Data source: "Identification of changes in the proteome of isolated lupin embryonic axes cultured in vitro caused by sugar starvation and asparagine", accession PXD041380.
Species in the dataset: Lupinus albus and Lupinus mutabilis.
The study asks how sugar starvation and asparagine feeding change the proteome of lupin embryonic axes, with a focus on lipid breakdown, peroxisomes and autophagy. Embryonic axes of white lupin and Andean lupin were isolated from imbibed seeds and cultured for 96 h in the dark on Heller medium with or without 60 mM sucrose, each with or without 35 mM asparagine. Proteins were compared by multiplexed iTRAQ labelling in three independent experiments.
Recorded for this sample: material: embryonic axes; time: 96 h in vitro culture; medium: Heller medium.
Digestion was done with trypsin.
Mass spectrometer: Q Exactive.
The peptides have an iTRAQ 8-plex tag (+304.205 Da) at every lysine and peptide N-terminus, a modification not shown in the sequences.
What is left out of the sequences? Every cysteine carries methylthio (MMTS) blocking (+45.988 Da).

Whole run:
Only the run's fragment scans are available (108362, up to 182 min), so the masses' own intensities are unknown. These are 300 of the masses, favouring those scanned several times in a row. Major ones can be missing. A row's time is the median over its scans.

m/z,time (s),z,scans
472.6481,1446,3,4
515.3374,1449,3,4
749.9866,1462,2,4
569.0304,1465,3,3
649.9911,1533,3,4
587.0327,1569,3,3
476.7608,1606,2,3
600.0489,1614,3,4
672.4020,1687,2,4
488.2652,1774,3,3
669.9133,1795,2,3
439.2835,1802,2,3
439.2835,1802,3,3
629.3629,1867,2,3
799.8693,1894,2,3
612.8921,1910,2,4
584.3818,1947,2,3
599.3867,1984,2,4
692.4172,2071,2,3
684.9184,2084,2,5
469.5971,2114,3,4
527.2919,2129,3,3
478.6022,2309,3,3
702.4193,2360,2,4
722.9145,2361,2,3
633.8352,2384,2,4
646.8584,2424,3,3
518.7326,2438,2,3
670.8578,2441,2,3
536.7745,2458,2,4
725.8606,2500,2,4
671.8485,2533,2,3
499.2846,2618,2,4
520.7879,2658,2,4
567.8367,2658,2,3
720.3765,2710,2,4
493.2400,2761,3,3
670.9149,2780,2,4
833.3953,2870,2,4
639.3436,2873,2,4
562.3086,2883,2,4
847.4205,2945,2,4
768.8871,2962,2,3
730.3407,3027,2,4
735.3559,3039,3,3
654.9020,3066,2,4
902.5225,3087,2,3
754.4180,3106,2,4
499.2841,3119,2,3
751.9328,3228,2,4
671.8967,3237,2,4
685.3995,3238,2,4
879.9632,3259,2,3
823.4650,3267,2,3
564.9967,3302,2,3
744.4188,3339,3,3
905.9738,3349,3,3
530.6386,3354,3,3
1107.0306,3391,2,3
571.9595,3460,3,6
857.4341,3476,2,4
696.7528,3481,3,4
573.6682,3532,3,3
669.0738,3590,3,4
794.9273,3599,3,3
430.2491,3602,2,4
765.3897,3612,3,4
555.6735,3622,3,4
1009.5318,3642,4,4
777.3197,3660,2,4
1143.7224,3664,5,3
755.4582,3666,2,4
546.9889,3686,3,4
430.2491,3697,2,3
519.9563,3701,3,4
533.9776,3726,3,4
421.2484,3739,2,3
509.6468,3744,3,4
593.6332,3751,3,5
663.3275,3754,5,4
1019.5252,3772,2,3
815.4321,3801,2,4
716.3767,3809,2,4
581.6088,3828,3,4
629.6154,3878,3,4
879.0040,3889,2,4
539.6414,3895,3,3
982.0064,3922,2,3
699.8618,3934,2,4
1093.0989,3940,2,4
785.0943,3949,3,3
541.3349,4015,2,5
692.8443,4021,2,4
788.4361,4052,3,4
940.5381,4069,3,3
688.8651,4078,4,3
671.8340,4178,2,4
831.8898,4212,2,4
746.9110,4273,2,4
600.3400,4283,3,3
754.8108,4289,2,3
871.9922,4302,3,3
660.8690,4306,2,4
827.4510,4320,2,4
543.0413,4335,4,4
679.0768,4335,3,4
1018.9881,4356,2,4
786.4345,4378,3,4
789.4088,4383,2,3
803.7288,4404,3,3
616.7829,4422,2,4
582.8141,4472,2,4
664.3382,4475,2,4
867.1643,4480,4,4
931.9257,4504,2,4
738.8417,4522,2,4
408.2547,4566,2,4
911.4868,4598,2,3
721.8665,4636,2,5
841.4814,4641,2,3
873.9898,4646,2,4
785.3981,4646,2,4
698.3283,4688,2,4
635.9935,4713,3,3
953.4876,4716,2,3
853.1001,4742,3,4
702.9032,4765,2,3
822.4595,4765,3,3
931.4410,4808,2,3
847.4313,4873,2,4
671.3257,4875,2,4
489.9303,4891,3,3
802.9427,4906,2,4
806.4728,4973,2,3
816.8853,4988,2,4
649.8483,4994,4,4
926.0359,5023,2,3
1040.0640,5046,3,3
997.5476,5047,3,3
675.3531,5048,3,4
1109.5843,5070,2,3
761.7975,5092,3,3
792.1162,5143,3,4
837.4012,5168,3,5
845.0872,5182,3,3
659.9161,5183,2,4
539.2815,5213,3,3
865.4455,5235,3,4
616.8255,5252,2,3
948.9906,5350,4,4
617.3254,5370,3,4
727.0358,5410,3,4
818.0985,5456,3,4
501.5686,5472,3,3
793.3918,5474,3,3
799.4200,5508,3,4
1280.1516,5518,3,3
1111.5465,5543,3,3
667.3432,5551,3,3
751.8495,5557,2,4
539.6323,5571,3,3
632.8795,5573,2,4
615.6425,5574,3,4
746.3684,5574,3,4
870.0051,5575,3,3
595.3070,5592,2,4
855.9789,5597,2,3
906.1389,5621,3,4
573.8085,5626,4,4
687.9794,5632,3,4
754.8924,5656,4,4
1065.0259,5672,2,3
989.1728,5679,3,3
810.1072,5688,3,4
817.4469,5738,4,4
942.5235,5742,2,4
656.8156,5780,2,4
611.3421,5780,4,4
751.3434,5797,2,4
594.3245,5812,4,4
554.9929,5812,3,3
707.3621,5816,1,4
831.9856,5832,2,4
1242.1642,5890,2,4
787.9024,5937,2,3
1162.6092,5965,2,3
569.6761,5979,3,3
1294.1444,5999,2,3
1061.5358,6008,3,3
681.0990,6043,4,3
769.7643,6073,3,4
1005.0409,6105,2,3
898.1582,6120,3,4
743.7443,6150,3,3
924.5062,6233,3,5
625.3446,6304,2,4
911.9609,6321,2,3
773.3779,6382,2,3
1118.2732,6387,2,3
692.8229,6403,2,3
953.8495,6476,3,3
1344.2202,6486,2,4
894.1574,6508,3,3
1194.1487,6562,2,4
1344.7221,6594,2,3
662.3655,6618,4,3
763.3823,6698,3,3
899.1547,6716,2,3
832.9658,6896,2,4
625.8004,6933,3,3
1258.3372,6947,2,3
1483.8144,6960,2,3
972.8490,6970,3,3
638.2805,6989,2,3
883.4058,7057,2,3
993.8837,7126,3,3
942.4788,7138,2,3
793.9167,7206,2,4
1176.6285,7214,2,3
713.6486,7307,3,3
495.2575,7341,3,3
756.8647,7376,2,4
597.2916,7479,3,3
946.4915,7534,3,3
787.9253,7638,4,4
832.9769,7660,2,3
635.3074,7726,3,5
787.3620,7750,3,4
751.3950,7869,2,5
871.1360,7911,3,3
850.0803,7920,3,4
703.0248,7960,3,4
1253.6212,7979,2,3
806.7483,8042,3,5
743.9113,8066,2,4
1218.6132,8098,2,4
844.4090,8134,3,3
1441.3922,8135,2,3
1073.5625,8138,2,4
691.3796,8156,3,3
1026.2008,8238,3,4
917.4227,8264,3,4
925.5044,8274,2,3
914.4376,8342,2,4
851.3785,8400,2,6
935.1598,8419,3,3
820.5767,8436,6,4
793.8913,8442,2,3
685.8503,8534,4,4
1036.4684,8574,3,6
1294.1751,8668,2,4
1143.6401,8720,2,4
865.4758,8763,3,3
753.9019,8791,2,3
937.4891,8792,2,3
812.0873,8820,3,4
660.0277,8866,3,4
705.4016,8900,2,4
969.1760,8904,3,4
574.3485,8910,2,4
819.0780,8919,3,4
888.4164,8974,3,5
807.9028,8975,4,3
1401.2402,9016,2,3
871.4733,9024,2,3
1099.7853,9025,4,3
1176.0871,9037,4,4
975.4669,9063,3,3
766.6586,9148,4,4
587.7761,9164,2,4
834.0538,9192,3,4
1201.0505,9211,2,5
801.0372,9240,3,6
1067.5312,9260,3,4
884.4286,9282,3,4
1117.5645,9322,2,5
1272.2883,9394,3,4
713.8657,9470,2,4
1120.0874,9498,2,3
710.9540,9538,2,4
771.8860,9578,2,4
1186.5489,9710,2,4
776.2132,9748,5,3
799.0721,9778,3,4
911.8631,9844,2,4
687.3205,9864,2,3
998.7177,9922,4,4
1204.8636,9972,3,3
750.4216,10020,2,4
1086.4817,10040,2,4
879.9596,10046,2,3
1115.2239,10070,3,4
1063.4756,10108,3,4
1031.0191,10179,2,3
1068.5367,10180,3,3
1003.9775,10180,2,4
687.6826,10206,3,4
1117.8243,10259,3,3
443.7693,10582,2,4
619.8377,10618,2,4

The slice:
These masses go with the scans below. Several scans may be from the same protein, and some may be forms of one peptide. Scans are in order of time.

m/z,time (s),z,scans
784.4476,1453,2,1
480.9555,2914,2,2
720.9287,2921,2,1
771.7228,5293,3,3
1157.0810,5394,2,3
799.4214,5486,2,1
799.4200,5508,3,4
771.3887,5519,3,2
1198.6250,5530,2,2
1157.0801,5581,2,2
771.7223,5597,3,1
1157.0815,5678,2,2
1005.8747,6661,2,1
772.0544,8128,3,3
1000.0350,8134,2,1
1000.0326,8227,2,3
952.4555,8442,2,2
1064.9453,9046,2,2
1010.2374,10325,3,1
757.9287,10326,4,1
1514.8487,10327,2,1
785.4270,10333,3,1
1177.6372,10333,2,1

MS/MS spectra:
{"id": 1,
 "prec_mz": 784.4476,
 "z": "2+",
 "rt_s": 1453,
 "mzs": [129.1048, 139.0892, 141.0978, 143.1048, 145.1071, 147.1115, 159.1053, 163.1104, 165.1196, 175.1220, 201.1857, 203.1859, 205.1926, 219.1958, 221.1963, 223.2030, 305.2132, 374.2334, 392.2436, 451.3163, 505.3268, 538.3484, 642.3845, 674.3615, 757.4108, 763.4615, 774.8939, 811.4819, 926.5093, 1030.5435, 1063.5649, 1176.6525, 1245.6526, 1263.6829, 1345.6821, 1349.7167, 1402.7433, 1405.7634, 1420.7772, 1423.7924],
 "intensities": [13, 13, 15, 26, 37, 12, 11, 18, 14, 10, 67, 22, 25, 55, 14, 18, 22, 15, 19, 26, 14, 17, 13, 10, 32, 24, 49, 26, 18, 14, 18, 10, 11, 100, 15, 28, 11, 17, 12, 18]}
Shortlist:
* SLHDSSVSK [99%]
What each peak is: intact tag 305.2132, b1 392.2436, y1 451.3163, b2 505.3268, y2 538.3484, b3 642.3845, b4 757.4108, y5 811.4819, y6 926.5093, b7 1030.5435, y7 1063.5649, y8 1176.6525

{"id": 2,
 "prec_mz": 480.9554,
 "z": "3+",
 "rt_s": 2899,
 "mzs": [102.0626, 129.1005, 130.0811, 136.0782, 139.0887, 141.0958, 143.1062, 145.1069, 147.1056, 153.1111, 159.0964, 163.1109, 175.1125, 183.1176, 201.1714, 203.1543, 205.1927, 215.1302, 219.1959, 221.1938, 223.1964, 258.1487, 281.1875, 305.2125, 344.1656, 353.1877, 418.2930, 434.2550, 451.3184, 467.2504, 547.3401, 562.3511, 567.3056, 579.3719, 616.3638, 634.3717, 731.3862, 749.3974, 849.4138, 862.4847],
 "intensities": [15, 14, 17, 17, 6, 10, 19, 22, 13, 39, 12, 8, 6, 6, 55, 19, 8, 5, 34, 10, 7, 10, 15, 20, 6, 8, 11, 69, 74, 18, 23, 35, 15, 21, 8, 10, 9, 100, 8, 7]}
Shortlist:
* ELSDLQK [99%]
What each peak is: intact tag 305.2125, b1 434.2550, y1 451.3184, b2 547.3401, y2-NH3 562.3511, y2 579.3719, b3-H2O 616.3638, b3 634.3717, b4-H2O 731.3862, b4 749.3974, b5 862.4847

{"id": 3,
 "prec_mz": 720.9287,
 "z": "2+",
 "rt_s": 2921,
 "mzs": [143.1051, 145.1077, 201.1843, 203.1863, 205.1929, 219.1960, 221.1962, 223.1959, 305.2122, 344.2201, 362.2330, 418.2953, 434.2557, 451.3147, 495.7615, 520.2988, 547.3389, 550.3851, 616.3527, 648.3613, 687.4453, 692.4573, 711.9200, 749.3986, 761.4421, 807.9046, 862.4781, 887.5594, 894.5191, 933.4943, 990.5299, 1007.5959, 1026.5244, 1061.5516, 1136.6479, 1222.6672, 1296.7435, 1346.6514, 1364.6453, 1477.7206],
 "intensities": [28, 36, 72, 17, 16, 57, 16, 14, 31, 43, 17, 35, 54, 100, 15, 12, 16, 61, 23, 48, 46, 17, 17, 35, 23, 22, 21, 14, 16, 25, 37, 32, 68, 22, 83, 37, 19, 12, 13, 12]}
Same neutral mass as scan 2, in a different charge state and at about the same time. Shared peaks include that scan's b1, b2, b4, b5 and y1.
Shortlist:
* ELSDLQK [95%]
What each peak is: intact tag 305.2122, b1 434.2557, y1 451.3147, b2 547.3389, b3-H2O 616.3527, y3 692.4573, p-H2O(2+) 711.9200, b4 749.3986, b5 862.4781, y5 894.5191, b6 990.5299, y6 1007.5959

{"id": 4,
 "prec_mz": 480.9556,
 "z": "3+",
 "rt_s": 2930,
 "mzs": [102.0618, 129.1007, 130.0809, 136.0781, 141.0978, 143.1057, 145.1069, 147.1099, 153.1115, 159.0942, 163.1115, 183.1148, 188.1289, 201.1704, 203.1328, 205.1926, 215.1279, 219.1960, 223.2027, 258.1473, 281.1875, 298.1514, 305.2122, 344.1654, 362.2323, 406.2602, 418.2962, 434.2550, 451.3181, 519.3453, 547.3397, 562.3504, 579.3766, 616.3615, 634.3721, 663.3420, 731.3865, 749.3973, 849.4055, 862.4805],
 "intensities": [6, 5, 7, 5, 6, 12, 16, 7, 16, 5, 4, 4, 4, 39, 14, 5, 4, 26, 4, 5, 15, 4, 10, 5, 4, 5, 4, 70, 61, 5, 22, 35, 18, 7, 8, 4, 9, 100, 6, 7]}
Same precursor as scan 2. The peaks in common include scan 2's b1, b2, b3, b4, b5, y1 and y2.
Shortlist:
* ELSDLQK [99%]
What each peak is: intact tag 305.2122, a1 406.2602, b1 434.2550, y1 451.3181, a2 519.3453, b2 547.3397, y2-NH3 562.3504, y2 579.3766, b3-H2O 616.3615, b3 634.3721, b4-H2O 731.3865, b4 749.3973, b5 862.4805

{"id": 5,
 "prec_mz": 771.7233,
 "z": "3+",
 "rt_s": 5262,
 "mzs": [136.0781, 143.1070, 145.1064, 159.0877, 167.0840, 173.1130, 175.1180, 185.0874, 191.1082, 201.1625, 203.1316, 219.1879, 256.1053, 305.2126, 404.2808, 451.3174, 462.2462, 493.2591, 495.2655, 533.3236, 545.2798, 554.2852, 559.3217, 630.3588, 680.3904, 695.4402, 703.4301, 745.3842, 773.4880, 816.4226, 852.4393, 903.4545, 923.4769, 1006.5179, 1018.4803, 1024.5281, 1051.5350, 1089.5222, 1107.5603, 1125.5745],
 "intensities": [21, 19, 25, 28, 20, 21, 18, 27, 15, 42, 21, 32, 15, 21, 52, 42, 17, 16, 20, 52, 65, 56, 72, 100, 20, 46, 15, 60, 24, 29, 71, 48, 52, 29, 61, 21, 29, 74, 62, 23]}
Shortlist:
* VEFGDATTVADSADAPSISR [99%]
What each peak is: y1 175.1180, intact tag 305.2126, b1 404.2808, b2 533.3236, y5 559.3217, y6 630.3588, b3 680.3904, y7 745.3842, y8 816.4226, b5 852.4393, y9 903.4545, b6 923.4769, b7-H2O 1006.5179, y10 1018.4803, b7 1024.5281, y11 1089.5222, b8-H2O 1107.5603, b8 1125.5745

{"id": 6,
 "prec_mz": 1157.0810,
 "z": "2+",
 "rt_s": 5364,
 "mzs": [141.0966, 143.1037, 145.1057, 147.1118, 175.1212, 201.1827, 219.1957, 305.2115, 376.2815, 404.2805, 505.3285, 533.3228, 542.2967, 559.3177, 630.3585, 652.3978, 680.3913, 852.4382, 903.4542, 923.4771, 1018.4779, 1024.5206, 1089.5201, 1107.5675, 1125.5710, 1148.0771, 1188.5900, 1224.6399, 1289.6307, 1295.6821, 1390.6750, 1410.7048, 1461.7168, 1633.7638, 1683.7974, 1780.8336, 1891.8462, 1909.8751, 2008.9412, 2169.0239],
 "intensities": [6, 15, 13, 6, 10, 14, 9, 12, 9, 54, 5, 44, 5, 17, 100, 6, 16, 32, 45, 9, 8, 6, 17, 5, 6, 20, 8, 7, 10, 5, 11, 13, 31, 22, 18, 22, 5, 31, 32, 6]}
The same neutral mass as scan 5, at another charge, but 2 min later. The peaks in common include scan 5's b7, b8, y1, y5, y6, y9, y10 and y11.
Shortlist:
* VEFGDATTVADSADAPSISR [99%]
What each peak is: y1 175.1212, intact tag 305.2115, a1 376.2815, b1 404.2805, a2 505.3285, b2 533.3228, y5-NH3 542.2967, y5 559.3177, y6 630.3585, a3 652.3978, b3 680.3913, b5 852.4382, y9 903.4542, b6 923.4771, y10 1018.4779, b7 1024.5206, y11 1089.5201, b8-H2O 1107.5675, b8 1125.5710, p-H2O(2+) 1148.0771, y12 1188.5900, b9 1224.6399, y13 1289.6307, b10 1295.6821, y14 1390.6750, b11 1410.7048, y15 1461.7168, y17 1633.7638, b14 1683.7974, y18 1780.8336, y19 1909.8751

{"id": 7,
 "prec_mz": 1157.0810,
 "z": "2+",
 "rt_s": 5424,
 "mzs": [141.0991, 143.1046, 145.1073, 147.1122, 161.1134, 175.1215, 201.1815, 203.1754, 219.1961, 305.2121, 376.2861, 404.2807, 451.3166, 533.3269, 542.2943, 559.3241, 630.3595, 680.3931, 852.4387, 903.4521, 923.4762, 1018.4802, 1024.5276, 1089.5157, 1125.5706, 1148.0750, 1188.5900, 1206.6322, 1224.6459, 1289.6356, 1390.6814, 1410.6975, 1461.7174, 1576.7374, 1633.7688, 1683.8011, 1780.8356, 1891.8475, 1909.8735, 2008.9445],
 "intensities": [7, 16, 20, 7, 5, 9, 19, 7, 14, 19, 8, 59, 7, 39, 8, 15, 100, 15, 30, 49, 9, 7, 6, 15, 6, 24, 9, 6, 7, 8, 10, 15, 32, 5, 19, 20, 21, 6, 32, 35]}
The same precursor as scan 6. Recurring here: that scan's y11, y12, y13, y14, y15, y17, y18 and y19.
Shortlist:
* VEFGDATTVADSADAPSISR [99%]
What each peak is: y1 175.1215, intact tag 305.2121, a1 376.2861, b1 404.2807, b2 533.3269, y5-NH3 542.2943, y5 559.3241, y6 630.3595, b3 680.3931, b5 852.4387, y9 903.4521, b6 923.4762, y10 1018.4802, b7 1024.5276, y11 1089.5157, b8 1125.5706, p-H2O(2+) 1148.0750, y12 1188.5900, b9-H2O 1206.6322, b9 1224.6459, y13 1289.6356, y14 1390.6814, b11 1410.6975, y15 1461.7174, y16 1576.7374, y17 1633.7688, b14 1683.8011, y18 1780.8356, y19-H2O 1891.8475, y19 1909.8735

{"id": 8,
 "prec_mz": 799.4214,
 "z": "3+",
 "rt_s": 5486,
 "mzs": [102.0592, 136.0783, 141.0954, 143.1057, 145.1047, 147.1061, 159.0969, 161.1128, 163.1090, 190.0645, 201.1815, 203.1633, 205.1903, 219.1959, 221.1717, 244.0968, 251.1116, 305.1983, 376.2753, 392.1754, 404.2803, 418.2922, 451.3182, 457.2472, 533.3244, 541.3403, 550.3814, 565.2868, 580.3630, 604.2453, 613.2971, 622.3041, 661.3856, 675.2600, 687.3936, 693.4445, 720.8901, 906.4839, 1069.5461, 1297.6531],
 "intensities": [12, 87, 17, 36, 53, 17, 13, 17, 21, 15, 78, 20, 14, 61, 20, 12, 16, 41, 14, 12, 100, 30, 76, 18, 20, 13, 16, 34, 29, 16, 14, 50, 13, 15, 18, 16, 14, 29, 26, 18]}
Shortlist:
* LNESTGYIDYDQLEK [99%]
What each peak is: imm. Y 136.0783, b1 418.2922, y1 451.3182, y2 580.3630, y13(3+) 622.3041, b3 661.3856, y3 693.4445, b6 906.4839, b7 1069.5461, b9 1297.6531

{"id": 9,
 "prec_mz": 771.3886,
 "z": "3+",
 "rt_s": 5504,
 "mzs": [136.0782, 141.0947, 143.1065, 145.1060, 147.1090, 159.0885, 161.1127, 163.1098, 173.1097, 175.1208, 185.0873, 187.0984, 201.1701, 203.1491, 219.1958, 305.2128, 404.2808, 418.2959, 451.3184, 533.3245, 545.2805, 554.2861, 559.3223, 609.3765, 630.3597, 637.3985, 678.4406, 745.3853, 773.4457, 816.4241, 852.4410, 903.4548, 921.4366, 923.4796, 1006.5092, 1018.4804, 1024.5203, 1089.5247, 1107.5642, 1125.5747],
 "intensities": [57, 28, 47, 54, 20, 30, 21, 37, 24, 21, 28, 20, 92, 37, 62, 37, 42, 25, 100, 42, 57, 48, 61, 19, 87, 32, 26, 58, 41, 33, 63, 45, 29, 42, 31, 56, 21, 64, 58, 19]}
Shortlist:
* VEFGNATTVADSADAPSISR [90%]
What each peak is: y1 175.1208, intact tag 305.2128, b1 404.2808, b2 533.3245, y5 559.3223, y6 630.3597, y7 745.3853, y8 816.4241, y9 903.4548, b7-NH3 1006.5092, y10 1018.4804, y11 1089.5247, b8-NH3 1107.5642

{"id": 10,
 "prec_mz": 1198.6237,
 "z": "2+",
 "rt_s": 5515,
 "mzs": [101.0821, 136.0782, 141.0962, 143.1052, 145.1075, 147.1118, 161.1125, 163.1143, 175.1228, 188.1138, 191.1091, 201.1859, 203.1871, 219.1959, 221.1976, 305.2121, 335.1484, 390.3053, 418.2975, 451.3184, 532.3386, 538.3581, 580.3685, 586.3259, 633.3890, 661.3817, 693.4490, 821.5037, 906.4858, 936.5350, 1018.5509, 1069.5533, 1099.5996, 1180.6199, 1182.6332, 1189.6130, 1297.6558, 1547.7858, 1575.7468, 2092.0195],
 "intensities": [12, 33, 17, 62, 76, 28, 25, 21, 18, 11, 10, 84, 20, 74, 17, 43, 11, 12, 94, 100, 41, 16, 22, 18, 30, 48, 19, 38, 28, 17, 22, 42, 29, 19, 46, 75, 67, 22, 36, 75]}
Same neutral mass as scan 8, in a different charge state and at about the same time. The peaks in common include that scan's b1, b3, b6, b7, b9, y1, y2 and y3.
Shortlist:
* LNESTGYIDYDQLEK [99%]
What each peak is: imm. Y 136.0782, intact tag 305.2121, a1 390.3053, b1 418.2975, y1 451.3184, b2 532.3386, y2 580.3685, a3 633.3890, b3 661.3817, y3 693.4490, y4 821.5037, b6 906.4858, y5 936.5350, b7 1069.5533, y6 1099.5996, b8 1182.6332, p-H2O(2+) 1189.6130, b9 1297.6558, y10 1547.7858, b11 1575.7468

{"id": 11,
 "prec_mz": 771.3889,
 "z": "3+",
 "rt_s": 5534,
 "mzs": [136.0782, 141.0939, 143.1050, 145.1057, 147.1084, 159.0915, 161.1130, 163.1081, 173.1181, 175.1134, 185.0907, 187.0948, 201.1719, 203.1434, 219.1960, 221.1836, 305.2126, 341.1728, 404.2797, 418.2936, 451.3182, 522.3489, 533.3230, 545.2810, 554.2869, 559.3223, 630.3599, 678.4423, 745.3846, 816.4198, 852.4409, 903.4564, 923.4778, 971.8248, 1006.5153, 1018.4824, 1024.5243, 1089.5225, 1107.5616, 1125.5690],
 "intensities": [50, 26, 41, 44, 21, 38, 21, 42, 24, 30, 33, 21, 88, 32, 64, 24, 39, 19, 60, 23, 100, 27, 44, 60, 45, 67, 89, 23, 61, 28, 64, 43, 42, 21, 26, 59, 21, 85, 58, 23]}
Same precursor as scan 9. Shared peaks include scan 9's b2, y5, y6, y7, y8, y9, y10 and y11.
Shortlist:
* VEFGNATTVADSADAPSISR [90%]
What each peak is: intact tag 305.2126, b1 404.2797, b2 533.3230, y5 559.3223, y6 630.3599, y7 745.3846, y8 816.4198, y9 903.4564, b7-NH3 1006.5153, y10 1018.4824, y11 1089.5225, b8-NH3 1107.5616

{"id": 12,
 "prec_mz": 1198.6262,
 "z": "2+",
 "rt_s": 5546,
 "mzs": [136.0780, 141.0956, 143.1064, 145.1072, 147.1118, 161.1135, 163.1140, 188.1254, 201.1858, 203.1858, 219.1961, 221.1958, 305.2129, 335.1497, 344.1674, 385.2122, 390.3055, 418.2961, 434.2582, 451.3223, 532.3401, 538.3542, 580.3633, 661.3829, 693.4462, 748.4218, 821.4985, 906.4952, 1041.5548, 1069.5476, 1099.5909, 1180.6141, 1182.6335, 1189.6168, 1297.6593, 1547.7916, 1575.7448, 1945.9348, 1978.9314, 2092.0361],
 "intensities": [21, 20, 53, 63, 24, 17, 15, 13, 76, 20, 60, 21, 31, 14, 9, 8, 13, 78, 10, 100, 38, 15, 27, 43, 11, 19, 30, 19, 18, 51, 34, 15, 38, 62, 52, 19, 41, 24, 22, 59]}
Same neutral mass as scan 8, in a different charge state. The peaks in common include that scan's b1, b3, b6, b7, b9, y1, y2 and y3.
Shortlist:
* LNESTGYIDYDQLEK [99%]
What each peak is: imm. Y 136.0780, intact tag 305.2129, a1 390.3055, b1 418.2961, y1 451.3223, b2 532.3401, y2 580.3633, b3 661.3829, y3 693.4462, b4 748.4218, y4 821.4985, b6 906.4952, a7 1041.5548, b7 1069.5476, y6 1099.5909, b8 1182.6335, p-H2O(2+) 1189.6168, b9 1297.6593, y10 1547.7916, b11 1575.7448, b14 1945.9348, y14 1978.9314

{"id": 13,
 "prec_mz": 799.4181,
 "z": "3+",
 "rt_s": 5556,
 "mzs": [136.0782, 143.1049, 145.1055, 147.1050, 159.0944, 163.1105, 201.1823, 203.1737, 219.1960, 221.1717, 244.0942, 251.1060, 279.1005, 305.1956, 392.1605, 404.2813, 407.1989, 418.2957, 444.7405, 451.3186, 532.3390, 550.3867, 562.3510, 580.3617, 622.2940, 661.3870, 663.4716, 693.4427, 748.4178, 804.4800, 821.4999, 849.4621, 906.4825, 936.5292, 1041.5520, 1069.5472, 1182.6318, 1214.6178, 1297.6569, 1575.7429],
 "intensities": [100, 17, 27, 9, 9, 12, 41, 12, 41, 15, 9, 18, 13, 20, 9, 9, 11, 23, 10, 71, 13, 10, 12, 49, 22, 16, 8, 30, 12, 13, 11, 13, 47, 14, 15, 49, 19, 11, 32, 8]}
The same neutral mass as scan 10, in a different charge state. Recurring here: that scan's b8, b9, b11, y1, y2, y3, y4 and y5.
Shortlist:
* LNESTGYIDYDQLEK [99%]
What each peak is: imm. Y 136.0782, int. NE 244.0942, b1 418.2957, y1 451.3186, b2 532.3390, y2-H2O 562.3510, y2 580.3617, b3 661.3870, y3 693.4427, b4 748.4178, y4-NH3 804.4800, y4 821.4999, b5 849.4621, b6 906.4825, y5 936.5292, a7 1041.5520, b7 1069.5472, b8 1182.6318, y7 1214.6178, b9 1297.6569, b11 1575.7429

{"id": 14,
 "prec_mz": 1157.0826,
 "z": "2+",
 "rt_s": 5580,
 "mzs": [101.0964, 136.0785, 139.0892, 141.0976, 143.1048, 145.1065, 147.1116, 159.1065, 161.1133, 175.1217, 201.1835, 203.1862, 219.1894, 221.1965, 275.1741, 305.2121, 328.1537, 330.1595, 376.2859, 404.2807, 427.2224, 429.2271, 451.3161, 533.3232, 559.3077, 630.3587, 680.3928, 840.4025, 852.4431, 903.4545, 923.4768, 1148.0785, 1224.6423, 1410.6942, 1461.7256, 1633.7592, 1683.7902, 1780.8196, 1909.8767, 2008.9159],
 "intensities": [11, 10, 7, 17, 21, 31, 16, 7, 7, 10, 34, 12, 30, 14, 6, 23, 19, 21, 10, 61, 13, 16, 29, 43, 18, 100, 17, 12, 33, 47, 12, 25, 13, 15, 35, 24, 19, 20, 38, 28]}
The same neutral mass as scan 5, in a different charge state, but 5 min later. Shared peaks include that scan's b1, b2, b3, b5, b6, y1, y6 and y9.
Shortlist:
* VEFGDATTVADSADAPSISR [90%]
What each peak is: y1 175.1217, intact tag 305.2121, a1 376.2859, b1 404.2807, b2 533.3232, y6 630.3587, b3 680.3928, b5 852.4431, y9 903.4545, b6 923.4768, p-H2O(2+) 1148.0785, b9 1224.6423, b11 1410.6942, y15 1461.7256, y17 1633.7592, b14 1683.7902, y18 1780.8196, y19 1909.8767

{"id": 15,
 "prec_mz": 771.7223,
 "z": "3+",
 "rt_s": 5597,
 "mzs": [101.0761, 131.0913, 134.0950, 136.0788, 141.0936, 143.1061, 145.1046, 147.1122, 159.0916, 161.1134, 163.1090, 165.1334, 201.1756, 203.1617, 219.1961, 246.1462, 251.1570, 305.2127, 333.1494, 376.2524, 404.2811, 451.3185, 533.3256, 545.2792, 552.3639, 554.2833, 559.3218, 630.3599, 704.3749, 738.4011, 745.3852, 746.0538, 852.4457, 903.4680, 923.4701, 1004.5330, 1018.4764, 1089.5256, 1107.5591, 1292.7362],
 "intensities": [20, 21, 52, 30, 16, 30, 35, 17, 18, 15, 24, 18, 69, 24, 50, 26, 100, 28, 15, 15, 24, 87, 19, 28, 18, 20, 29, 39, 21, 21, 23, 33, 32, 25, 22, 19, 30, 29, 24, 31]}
Same neutral mass as scan 6, in a different charge state, but 4 min later. The peaks in common include that scan's b2, b5, b6, y5, y6, y9, y10 and y11.
Shortlist:
* VEFGDATTVADSADAPSISR [99%]
What each peak is: intact tag 305.2127, b1 404.2811, b2 533.3256, y5 559.3218, y6 630.3599, y7 745.3852, b5 852.4457, y9 903.4680, b6 923.4701, y10 1018.4764, y11 1089.5256, b8-H2O 1107.5591

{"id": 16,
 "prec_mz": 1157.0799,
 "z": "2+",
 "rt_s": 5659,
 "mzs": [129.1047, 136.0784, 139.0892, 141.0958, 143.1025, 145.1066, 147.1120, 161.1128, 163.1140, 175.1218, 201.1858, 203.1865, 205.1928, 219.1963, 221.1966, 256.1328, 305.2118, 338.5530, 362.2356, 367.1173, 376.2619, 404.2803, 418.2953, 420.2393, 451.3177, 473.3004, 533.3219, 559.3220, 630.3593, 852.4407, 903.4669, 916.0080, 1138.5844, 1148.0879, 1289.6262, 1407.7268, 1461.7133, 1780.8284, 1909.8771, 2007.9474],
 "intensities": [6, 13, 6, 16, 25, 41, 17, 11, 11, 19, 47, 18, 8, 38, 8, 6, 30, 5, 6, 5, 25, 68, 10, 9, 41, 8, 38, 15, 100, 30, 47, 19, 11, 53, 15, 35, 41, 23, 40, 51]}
The same neutral mass as scan 15, at another charge. Shared peaks include that scan's b1, b2, b5, y5, y6 and y9.
Shortlist:
* VEFGDATTVADSADAPSISR [90%]
What each peak is: y1 175.1218, intact tag 305.2118, b1 404.2803, b2 533.3219, y5 559.3220, y6 630.3593, b5 852.4407, y9 903.4669, p-H2O(2+) 1148.0879, y13 1289.6262, y15 1461.7133, y18 1780.8284, y19 1909.8771

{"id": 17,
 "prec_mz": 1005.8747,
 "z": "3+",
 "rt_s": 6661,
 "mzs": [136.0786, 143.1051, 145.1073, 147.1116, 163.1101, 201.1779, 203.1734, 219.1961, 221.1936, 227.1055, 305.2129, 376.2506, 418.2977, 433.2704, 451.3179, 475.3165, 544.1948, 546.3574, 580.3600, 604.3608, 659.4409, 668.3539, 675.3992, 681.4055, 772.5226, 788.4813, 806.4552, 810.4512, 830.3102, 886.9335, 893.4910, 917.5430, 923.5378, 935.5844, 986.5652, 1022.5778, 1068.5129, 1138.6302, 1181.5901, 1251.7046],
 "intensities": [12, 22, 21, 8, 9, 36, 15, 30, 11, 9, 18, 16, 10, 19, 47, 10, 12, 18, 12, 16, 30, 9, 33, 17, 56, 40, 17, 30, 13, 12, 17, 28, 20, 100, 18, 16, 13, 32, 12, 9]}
Shortlist:
* QLLLYPESDDSAQLSQIETEK [99%]
What each peak is: imm. Y 136.0786, intact tag 305.2129, b1 433.2704, y1 451.3179, b2 546.3574, y2 580.3600, b3 659.4409, y3 681.4055, b4 772.5226, y4 810.4512, y5 923.5378, b5 935.5844, y7 1138.6302, y8 1251.7046

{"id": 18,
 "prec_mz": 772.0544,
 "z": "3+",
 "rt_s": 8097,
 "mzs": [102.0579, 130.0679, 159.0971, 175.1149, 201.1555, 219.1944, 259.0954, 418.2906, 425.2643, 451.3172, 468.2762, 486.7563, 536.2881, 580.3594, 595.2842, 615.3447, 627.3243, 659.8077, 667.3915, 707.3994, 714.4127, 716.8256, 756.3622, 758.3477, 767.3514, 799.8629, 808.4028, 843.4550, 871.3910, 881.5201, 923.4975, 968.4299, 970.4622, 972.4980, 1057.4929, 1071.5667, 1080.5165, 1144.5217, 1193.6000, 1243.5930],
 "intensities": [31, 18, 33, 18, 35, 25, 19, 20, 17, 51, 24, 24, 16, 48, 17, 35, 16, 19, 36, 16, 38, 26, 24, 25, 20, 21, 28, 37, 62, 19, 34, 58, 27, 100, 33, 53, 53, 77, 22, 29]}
Shortlist:
* YFVEEVVSSVDESDLHR [99%]
What each peak is: y3 425.2643, b1 468.2762, b2 615.3447, y5 627.3243, b3 714.4127, y6 756.3622, b4 843.4550, y7 871.3910, y8 970.4622, b5 972.4980, y9 1057.4929, b6 1071.5667, y10 1144.5217, y11 1243.5930

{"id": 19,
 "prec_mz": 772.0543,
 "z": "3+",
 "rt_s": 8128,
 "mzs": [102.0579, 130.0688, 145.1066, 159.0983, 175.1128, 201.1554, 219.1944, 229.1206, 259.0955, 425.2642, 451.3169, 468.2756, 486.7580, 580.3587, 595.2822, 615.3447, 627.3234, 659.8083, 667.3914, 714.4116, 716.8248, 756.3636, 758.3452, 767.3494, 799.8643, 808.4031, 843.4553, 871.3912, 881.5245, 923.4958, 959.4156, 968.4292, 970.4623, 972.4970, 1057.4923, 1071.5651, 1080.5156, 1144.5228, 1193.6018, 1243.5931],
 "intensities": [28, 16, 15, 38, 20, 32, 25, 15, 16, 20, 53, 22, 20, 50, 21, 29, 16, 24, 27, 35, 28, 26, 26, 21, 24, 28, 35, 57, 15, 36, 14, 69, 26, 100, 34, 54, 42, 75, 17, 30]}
The same precursor as scan 18. Shared peaks include that scan's y3, y5, y6, y7, y8, y9, y10 and y11.
Shortlist:
* YFVEEVVSSVDESDLHR [99%]
What each peak is: int. VE 229.1206, y3 425.2642, b1 468.2756, b2 615.3447, y5 627.3234, b3 714.4116, y6 756.3636, b4 843.4553, y7 871.3912, y8 970.4623, b5 972.4970, y9 1057.4923, b6 1071.5651, y10 1144.5228, y11 1243.5931

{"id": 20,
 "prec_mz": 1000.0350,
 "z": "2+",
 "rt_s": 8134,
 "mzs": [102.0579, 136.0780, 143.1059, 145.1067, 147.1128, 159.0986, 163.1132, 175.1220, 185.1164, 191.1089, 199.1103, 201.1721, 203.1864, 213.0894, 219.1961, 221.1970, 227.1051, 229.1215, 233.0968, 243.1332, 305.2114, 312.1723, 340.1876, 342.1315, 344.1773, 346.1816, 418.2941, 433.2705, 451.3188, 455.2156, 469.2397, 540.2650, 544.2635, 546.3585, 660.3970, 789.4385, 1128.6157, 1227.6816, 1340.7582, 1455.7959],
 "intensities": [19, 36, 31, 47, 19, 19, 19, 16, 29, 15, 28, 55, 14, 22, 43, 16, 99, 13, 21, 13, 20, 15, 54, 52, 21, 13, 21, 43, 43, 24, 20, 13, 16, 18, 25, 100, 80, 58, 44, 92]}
Shortlist:
* QLNEPLEVIDPEIAD [99%]
What each peak is: intact tag 305.2114, int. EPL 340.1876, int. DPE 342.1315, b1 433.2705, int. IDPE 455.2156, y5 544.2635, b2 546.3585, b3 660.3970, b4 789.4385, b7 1128.6157, b8 1227.6816, b9 1340.7582, b10 1455.7959

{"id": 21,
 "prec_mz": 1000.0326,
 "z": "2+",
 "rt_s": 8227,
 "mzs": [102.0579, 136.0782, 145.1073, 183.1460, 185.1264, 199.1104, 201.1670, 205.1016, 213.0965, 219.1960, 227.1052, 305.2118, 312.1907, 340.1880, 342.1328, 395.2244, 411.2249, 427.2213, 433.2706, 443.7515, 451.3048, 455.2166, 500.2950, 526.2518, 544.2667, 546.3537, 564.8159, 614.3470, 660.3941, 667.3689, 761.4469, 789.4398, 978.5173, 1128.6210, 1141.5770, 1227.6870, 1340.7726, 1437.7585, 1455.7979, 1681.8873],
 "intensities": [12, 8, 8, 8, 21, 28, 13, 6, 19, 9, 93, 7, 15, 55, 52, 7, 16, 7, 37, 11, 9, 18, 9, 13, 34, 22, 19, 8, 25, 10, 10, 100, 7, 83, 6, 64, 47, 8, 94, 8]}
The same precursor as scan 20, but 2 min later. Recurring here: scan 20's b2, b3, b4, b7, b8, b9, b10 and y5.
Shortlist:
* QLNEPLEVIDPEIAD [99%]
What each peak is: int. IA 185.1264, intact tag 305.2118, int. EPL 340.1880, int. PEIA 411.2249, b1 433.2706, int. IDPE 455.2166, y5-H2O 526.2518, y5 544.2667, b2 546.3537, b3 660.3941, int. PLEVID 667.3689, a4 761.4469, b4 789.4398, b7 1128.6210, b8 1227.6870, b9 1340.7726, b10 1455.7979, b12 1681.8873

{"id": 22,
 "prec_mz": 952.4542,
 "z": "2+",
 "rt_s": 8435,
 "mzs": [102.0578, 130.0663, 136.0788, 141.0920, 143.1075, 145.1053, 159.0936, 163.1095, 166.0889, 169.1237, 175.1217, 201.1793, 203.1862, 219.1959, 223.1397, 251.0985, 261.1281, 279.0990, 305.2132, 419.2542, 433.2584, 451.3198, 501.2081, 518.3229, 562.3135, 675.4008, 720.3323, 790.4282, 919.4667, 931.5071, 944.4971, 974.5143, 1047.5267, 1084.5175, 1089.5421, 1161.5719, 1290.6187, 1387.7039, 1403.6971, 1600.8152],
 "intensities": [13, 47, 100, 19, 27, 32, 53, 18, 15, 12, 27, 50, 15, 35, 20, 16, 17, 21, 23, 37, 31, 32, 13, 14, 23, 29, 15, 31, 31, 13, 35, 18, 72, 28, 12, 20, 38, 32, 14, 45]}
Shortlist:
* QEIDEQWGLYDGF [99%]
What each peak is: imm. W 159.0936, y1 166.0889, intact tag 305.2132, int. EQWG 501.2081, b2 562.3135, b3 675.4008, b4 790.4282, b5 919.4667, b6 1047.5267, b8 1290.6187, b9 1403.6971

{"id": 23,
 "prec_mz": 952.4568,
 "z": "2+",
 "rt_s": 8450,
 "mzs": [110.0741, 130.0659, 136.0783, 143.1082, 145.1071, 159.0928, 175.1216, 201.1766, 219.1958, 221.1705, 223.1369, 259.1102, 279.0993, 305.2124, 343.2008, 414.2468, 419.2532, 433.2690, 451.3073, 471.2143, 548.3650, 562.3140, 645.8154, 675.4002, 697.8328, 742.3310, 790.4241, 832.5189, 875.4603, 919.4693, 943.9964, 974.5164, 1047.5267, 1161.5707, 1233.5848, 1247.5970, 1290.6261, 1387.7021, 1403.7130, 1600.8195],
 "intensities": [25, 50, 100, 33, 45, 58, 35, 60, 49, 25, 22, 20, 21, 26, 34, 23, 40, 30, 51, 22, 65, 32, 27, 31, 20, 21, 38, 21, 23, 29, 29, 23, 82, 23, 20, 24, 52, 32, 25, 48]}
The same precursor as scan 22 and at about the same time. Shared peaks include that scan's b2, b3, b4, b5, b6, b8 and b9.
Shortlist:
* QEIDEQWGLYDGF [99%]
What each peak is: imm. Y 136.0783, imm. W 159.0928, intact tag 305.2124, b1 433.2690, b2 562.3140, b3 675.4002, b4 790.4241, b5 919.4693, b6 1047.5267, b8 1290.6261, b9 1403.7130

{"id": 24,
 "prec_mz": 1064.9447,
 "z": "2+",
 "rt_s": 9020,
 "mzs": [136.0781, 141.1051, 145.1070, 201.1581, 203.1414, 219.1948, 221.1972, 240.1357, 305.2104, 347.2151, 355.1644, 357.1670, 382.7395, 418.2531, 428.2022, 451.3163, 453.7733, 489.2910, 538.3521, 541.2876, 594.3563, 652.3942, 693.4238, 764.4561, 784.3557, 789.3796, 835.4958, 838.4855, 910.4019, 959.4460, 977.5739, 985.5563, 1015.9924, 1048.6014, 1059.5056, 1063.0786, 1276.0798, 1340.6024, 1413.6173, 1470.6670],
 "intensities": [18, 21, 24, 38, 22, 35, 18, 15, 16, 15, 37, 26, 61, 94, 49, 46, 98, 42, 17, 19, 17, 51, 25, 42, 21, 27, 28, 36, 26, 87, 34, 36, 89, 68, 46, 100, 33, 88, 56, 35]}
Shortlist: no reliable match

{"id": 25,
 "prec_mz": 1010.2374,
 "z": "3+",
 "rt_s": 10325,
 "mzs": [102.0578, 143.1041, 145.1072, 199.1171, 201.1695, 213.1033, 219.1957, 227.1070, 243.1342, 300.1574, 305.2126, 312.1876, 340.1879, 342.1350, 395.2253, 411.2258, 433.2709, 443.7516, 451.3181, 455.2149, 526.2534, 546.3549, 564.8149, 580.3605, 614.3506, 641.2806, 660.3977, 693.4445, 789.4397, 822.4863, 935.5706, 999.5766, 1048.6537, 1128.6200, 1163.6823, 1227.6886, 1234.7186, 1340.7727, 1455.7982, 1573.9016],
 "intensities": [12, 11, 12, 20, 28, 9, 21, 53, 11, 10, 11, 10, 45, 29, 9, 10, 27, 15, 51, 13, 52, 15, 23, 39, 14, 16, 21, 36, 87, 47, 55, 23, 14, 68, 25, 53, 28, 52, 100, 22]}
Against scan 20, the neutral mass is about 1029.63 Da heavier. Recurring here: scan 20's b1, b2, b3, b4, b7, b8, b9 and b10. Shifted by that mass: that scan's y5 to 1573.9016 (y11 here).
Shortlist:
* QLNEPLEVIDPEIADIIELEK [99%]
What each peak is: int. LE 243.1342, int. IAD 300.1574, intact tag 305.2126, int. EPL 340.1879, int. PEIA 411.2258, b1 433.2709, y1 451.3181, int. IDPE 455.2149, int. PEIAD 526.2534, b2 546.3549, y2 580.3605, b3 660.3977, y3 693.4445, b4 789.4397, y4 822.4863, y5 935.5706, b6 999.5766, y6 1048.6537, b7 1128.6200, y7 1163.6823, b8 1227.6886, y8 1234.7186, b9 1340.7727, b10 1455.7982, y11 1573.9016

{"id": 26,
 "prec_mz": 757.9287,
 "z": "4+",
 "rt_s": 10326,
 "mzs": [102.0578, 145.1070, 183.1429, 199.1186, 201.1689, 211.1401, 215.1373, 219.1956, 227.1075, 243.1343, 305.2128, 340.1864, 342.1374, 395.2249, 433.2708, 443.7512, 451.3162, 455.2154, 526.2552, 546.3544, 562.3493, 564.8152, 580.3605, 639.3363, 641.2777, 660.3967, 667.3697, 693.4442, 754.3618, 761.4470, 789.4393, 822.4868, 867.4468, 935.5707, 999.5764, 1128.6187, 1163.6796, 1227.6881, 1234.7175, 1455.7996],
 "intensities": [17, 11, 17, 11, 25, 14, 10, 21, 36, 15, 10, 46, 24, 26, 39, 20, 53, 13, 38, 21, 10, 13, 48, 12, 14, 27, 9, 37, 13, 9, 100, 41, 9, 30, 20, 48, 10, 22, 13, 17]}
Same neutral mass as scan 25, in a different charge state and at about the same time. The peaks in common include that scan's b10, y1, y2, y3, y4, y5, y7 and y8.
Shortlist:
* QLNEPLEVIDPEIADIIELEK [99%]
What each peak is: int. LE-CO 215.1373, int. LE 243.1343, intact tag 305.2128, int. EPL 340.1864, b1 433.2708, y1 451.3162, int. IDPE 455.2154, b2 546.3544, y2-H2O 562.3493, y2 580.3605, int. PEIADI 639.3363, b3 660.3967, int. PLEVID 667.3697, y3 693.4442, a4 761.4470, b4 789.4393, y4 822.4868, y5 935.5707, b6 999.5764, b7 1128.6187, y7 1163.6796, b8 1227.6881, y8 1234.7175, b10 1455.7996

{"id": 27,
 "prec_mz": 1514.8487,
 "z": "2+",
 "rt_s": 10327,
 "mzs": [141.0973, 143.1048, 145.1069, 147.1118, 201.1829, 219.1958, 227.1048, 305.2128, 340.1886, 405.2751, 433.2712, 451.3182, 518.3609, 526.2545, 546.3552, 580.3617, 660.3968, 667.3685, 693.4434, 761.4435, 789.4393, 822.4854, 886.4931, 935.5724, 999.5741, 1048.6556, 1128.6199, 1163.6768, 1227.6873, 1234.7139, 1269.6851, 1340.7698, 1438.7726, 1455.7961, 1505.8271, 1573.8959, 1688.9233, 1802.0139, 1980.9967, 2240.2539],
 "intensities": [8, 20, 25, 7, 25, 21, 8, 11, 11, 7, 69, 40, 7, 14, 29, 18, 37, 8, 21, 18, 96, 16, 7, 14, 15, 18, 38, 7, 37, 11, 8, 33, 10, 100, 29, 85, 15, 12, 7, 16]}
The same neutral mass as scan 26, at another charge and at about the same time. Shared peaks include that scan's b10, y1, y2, y3, y4, y5, y7 and y8.
Shortlist:
* QLNEPLEVIDPEIADIIELEK [99%]
What each peak is: intact tag 305.2128, int. EPL 340.1886, a1 405.2751, b1 433.2712, y1 451.3182, a2 518.3609, b2 546.3552, y2 580.3617, b3 660.3968, int. PLEVID 667.3685, y3 693.4434, a4 761.4435, b4 789.4393, y4 822.4854, b5 886.4931, y5 935.5724, b6 999.5741, y6 1048.6556, b7 1128.6199, y7 1163.6768, b8 1227.6873, y8 1234.7139, b9 1340.7698, b10-NH3 1438.7726, b10 1455.7961, y11 1573.8959, y12 1688.9233, y13 1802.0139, y17 2240.2539

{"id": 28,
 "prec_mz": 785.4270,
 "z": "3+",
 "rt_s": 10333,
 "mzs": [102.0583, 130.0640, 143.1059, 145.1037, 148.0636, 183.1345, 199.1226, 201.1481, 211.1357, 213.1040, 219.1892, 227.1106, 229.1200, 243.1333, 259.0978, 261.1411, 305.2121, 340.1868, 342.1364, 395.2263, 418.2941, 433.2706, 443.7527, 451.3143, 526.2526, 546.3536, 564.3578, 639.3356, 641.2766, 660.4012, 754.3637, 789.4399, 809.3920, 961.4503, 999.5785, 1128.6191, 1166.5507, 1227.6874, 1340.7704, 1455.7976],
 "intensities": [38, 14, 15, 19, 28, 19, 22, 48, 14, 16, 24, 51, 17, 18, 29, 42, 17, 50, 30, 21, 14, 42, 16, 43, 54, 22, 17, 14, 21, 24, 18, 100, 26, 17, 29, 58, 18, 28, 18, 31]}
Relative to scan 20, this peptide measures about 355.20 Da heavier. Shared peaks include scan 20's b1, b2, b3, b4, b7, b8, b9 and b10.
Shortlist:
* QLNEPLEVIDPEIADIIE [99%]
What each peak is: y2-H2O 243.1333, y2 261.1411, intact tag 305.2121, int. EPL 340.1868, b1 433.2706, int. PEIAD 526.2526, b2 546.3536, int. PEIADI 639.3356, b3 660.4012, b4 789.4399, b6 999.5785, b7 1128.6191, b8 1227.6874, b9 1340.7704, b10 1455.7976

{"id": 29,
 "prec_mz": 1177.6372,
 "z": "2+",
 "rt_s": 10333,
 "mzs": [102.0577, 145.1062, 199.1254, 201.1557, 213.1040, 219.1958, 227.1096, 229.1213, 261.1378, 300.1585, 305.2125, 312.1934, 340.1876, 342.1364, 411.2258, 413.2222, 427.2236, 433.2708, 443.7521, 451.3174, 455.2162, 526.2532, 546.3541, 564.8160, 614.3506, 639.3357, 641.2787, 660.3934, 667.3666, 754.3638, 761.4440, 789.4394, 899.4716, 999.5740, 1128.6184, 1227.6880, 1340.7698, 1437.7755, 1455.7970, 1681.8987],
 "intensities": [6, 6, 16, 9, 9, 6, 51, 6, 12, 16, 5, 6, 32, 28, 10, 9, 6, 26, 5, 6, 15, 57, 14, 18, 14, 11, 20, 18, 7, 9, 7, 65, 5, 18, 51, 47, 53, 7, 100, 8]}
Same neutral mass as scan 28, at another charge and at about the same time. The peaks in common include that scan's b2, b3, b4, b6, b7, b8, b9 and b10.
Shortlist:
* QLNEPLEVIDPEIADIIE [99%]
What each peak is: intact tag 305.2125, int. EPL 340.1876, int. PEIA 411.2258, b1 433.2708, int. IDPE 455.2162, int. PEIAD 526.2532, b2 546.3541, int. PEIADI 639.3357, b3 660.3934, int. PLEVID 667.3666, a4 761.4440, b4 789.4394, y8 899.4716, b6 999.5740, b7 1128.6184, b8 1227.6880, b9 1340.7698, b10-H2O 1437.7755, b10 1455.7970, b12 1681.8987

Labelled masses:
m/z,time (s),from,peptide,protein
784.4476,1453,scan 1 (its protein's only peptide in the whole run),SLHDSSVSK,DUF7798 domain-containing protein (A0A6A4PV47) (rests on one peptide)
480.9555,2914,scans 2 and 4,ELSDLQK,PFP-ALPHA
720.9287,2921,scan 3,ELSDLQK,PFP-ALPHA
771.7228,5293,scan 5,VEFGDATTVADSADAPSISR,PFP-ALPHA
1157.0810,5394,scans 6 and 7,VEFGDATTVADSADAPSISR,PFP-ALPHA
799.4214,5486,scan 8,LNESTGYIDYDQLEK,Serine hydroxymethyltransferase (A0AAV1X8B7)
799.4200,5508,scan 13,LNESTGYIDYDQLEK,Serine hydroxymethyltransferase (A0AAV1X8B7)
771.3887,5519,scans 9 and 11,VEFGNATTVADSADAPSISR,a variant or close relative of PFP-ALPHA
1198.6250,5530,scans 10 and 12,LNESTGYIDYDQLEK,Serine hydroxymethyltransferase (A0AAV1X8B7)
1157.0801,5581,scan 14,VEFGDATTVADSADAPSISR,PFP-ALPHA
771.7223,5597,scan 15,VEFGDATTVADSADAPSISR,PFP-ALPHA
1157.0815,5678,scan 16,VEFGDATTVADSADAPSISR,PFP-ALPHA
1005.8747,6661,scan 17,QLLLYPESDDSAQLSQIETEK,PFP-ALPHA
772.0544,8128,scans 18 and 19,YFVEEVVSSVDESDLHR,Sucrose-phosphate synthase (A0A6A4QMZ1)
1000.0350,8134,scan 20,QLNEPLEVIDPEIAD,Serine hydroxymethyltransferase (A0AAV1X8B7)
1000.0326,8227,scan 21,QLNEPLEVIDPEIAD,Serine hydroxymethyltransferase (A0AAV1X8B7)
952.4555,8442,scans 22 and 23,QEIDEQWGLYDGF,Sucrose-phosphate synthase (A0A6A4QMZ1)
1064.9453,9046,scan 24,unknown,-
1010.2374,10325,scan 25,QLNEPLEVIDPEIADIIELEK,Serine hydroxymethyltransferase (A0AAV1X8B7)
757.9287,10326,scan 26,QLNEPLEVIDPEIADIIELEK,Serine hydroxymethyltransferase (A0AAV1X8B7)
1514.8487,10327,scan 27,QLNEPLEVIDPEIADIIELEK,Serine hydroxymethyltransferase (A0AAV1X8B7)
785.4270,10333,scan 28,QLNEPLEVIDPEIADIIE,Serine hydroxymethyltransferase (A0AAV1X8B7)
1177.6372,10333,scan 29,QLNEPLEVIDPEIADIIE,Serine hydroxymethyltransferase (A0AAV1X8B7)

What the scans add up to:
- Scans 2, 3, 4, 5, 6, 7, 9, 11, 14, 15, 16 and 17: 4 peptides of Pyrophosphate--fructose 6-phosphate 1-phosphotransferase subunit alpha (PFP-ALPHA, A0A6A4P7T3, Lupinus albus) or of its close relatives.
- Scans 8, 10, 12, 13, 20, 21, 25, 26, 27, 28 and 29: 4 peptides of Serine hydroxymethyltransferase (LLUT_LOCUS18890, A0AAV1X8B7, Lupinus luteus). These scans cover residues 31-51 and 184-198 of its 498 residues.
- Scans 18, 19, 22 and 23: 2 peptides of Sucrose-phosphate synthase (Lalb_Chr04g0248841, A0A6A4QMZ1, Lupinus albus). These scans cover residues 41-57 and 381-393 of its 1067 residues.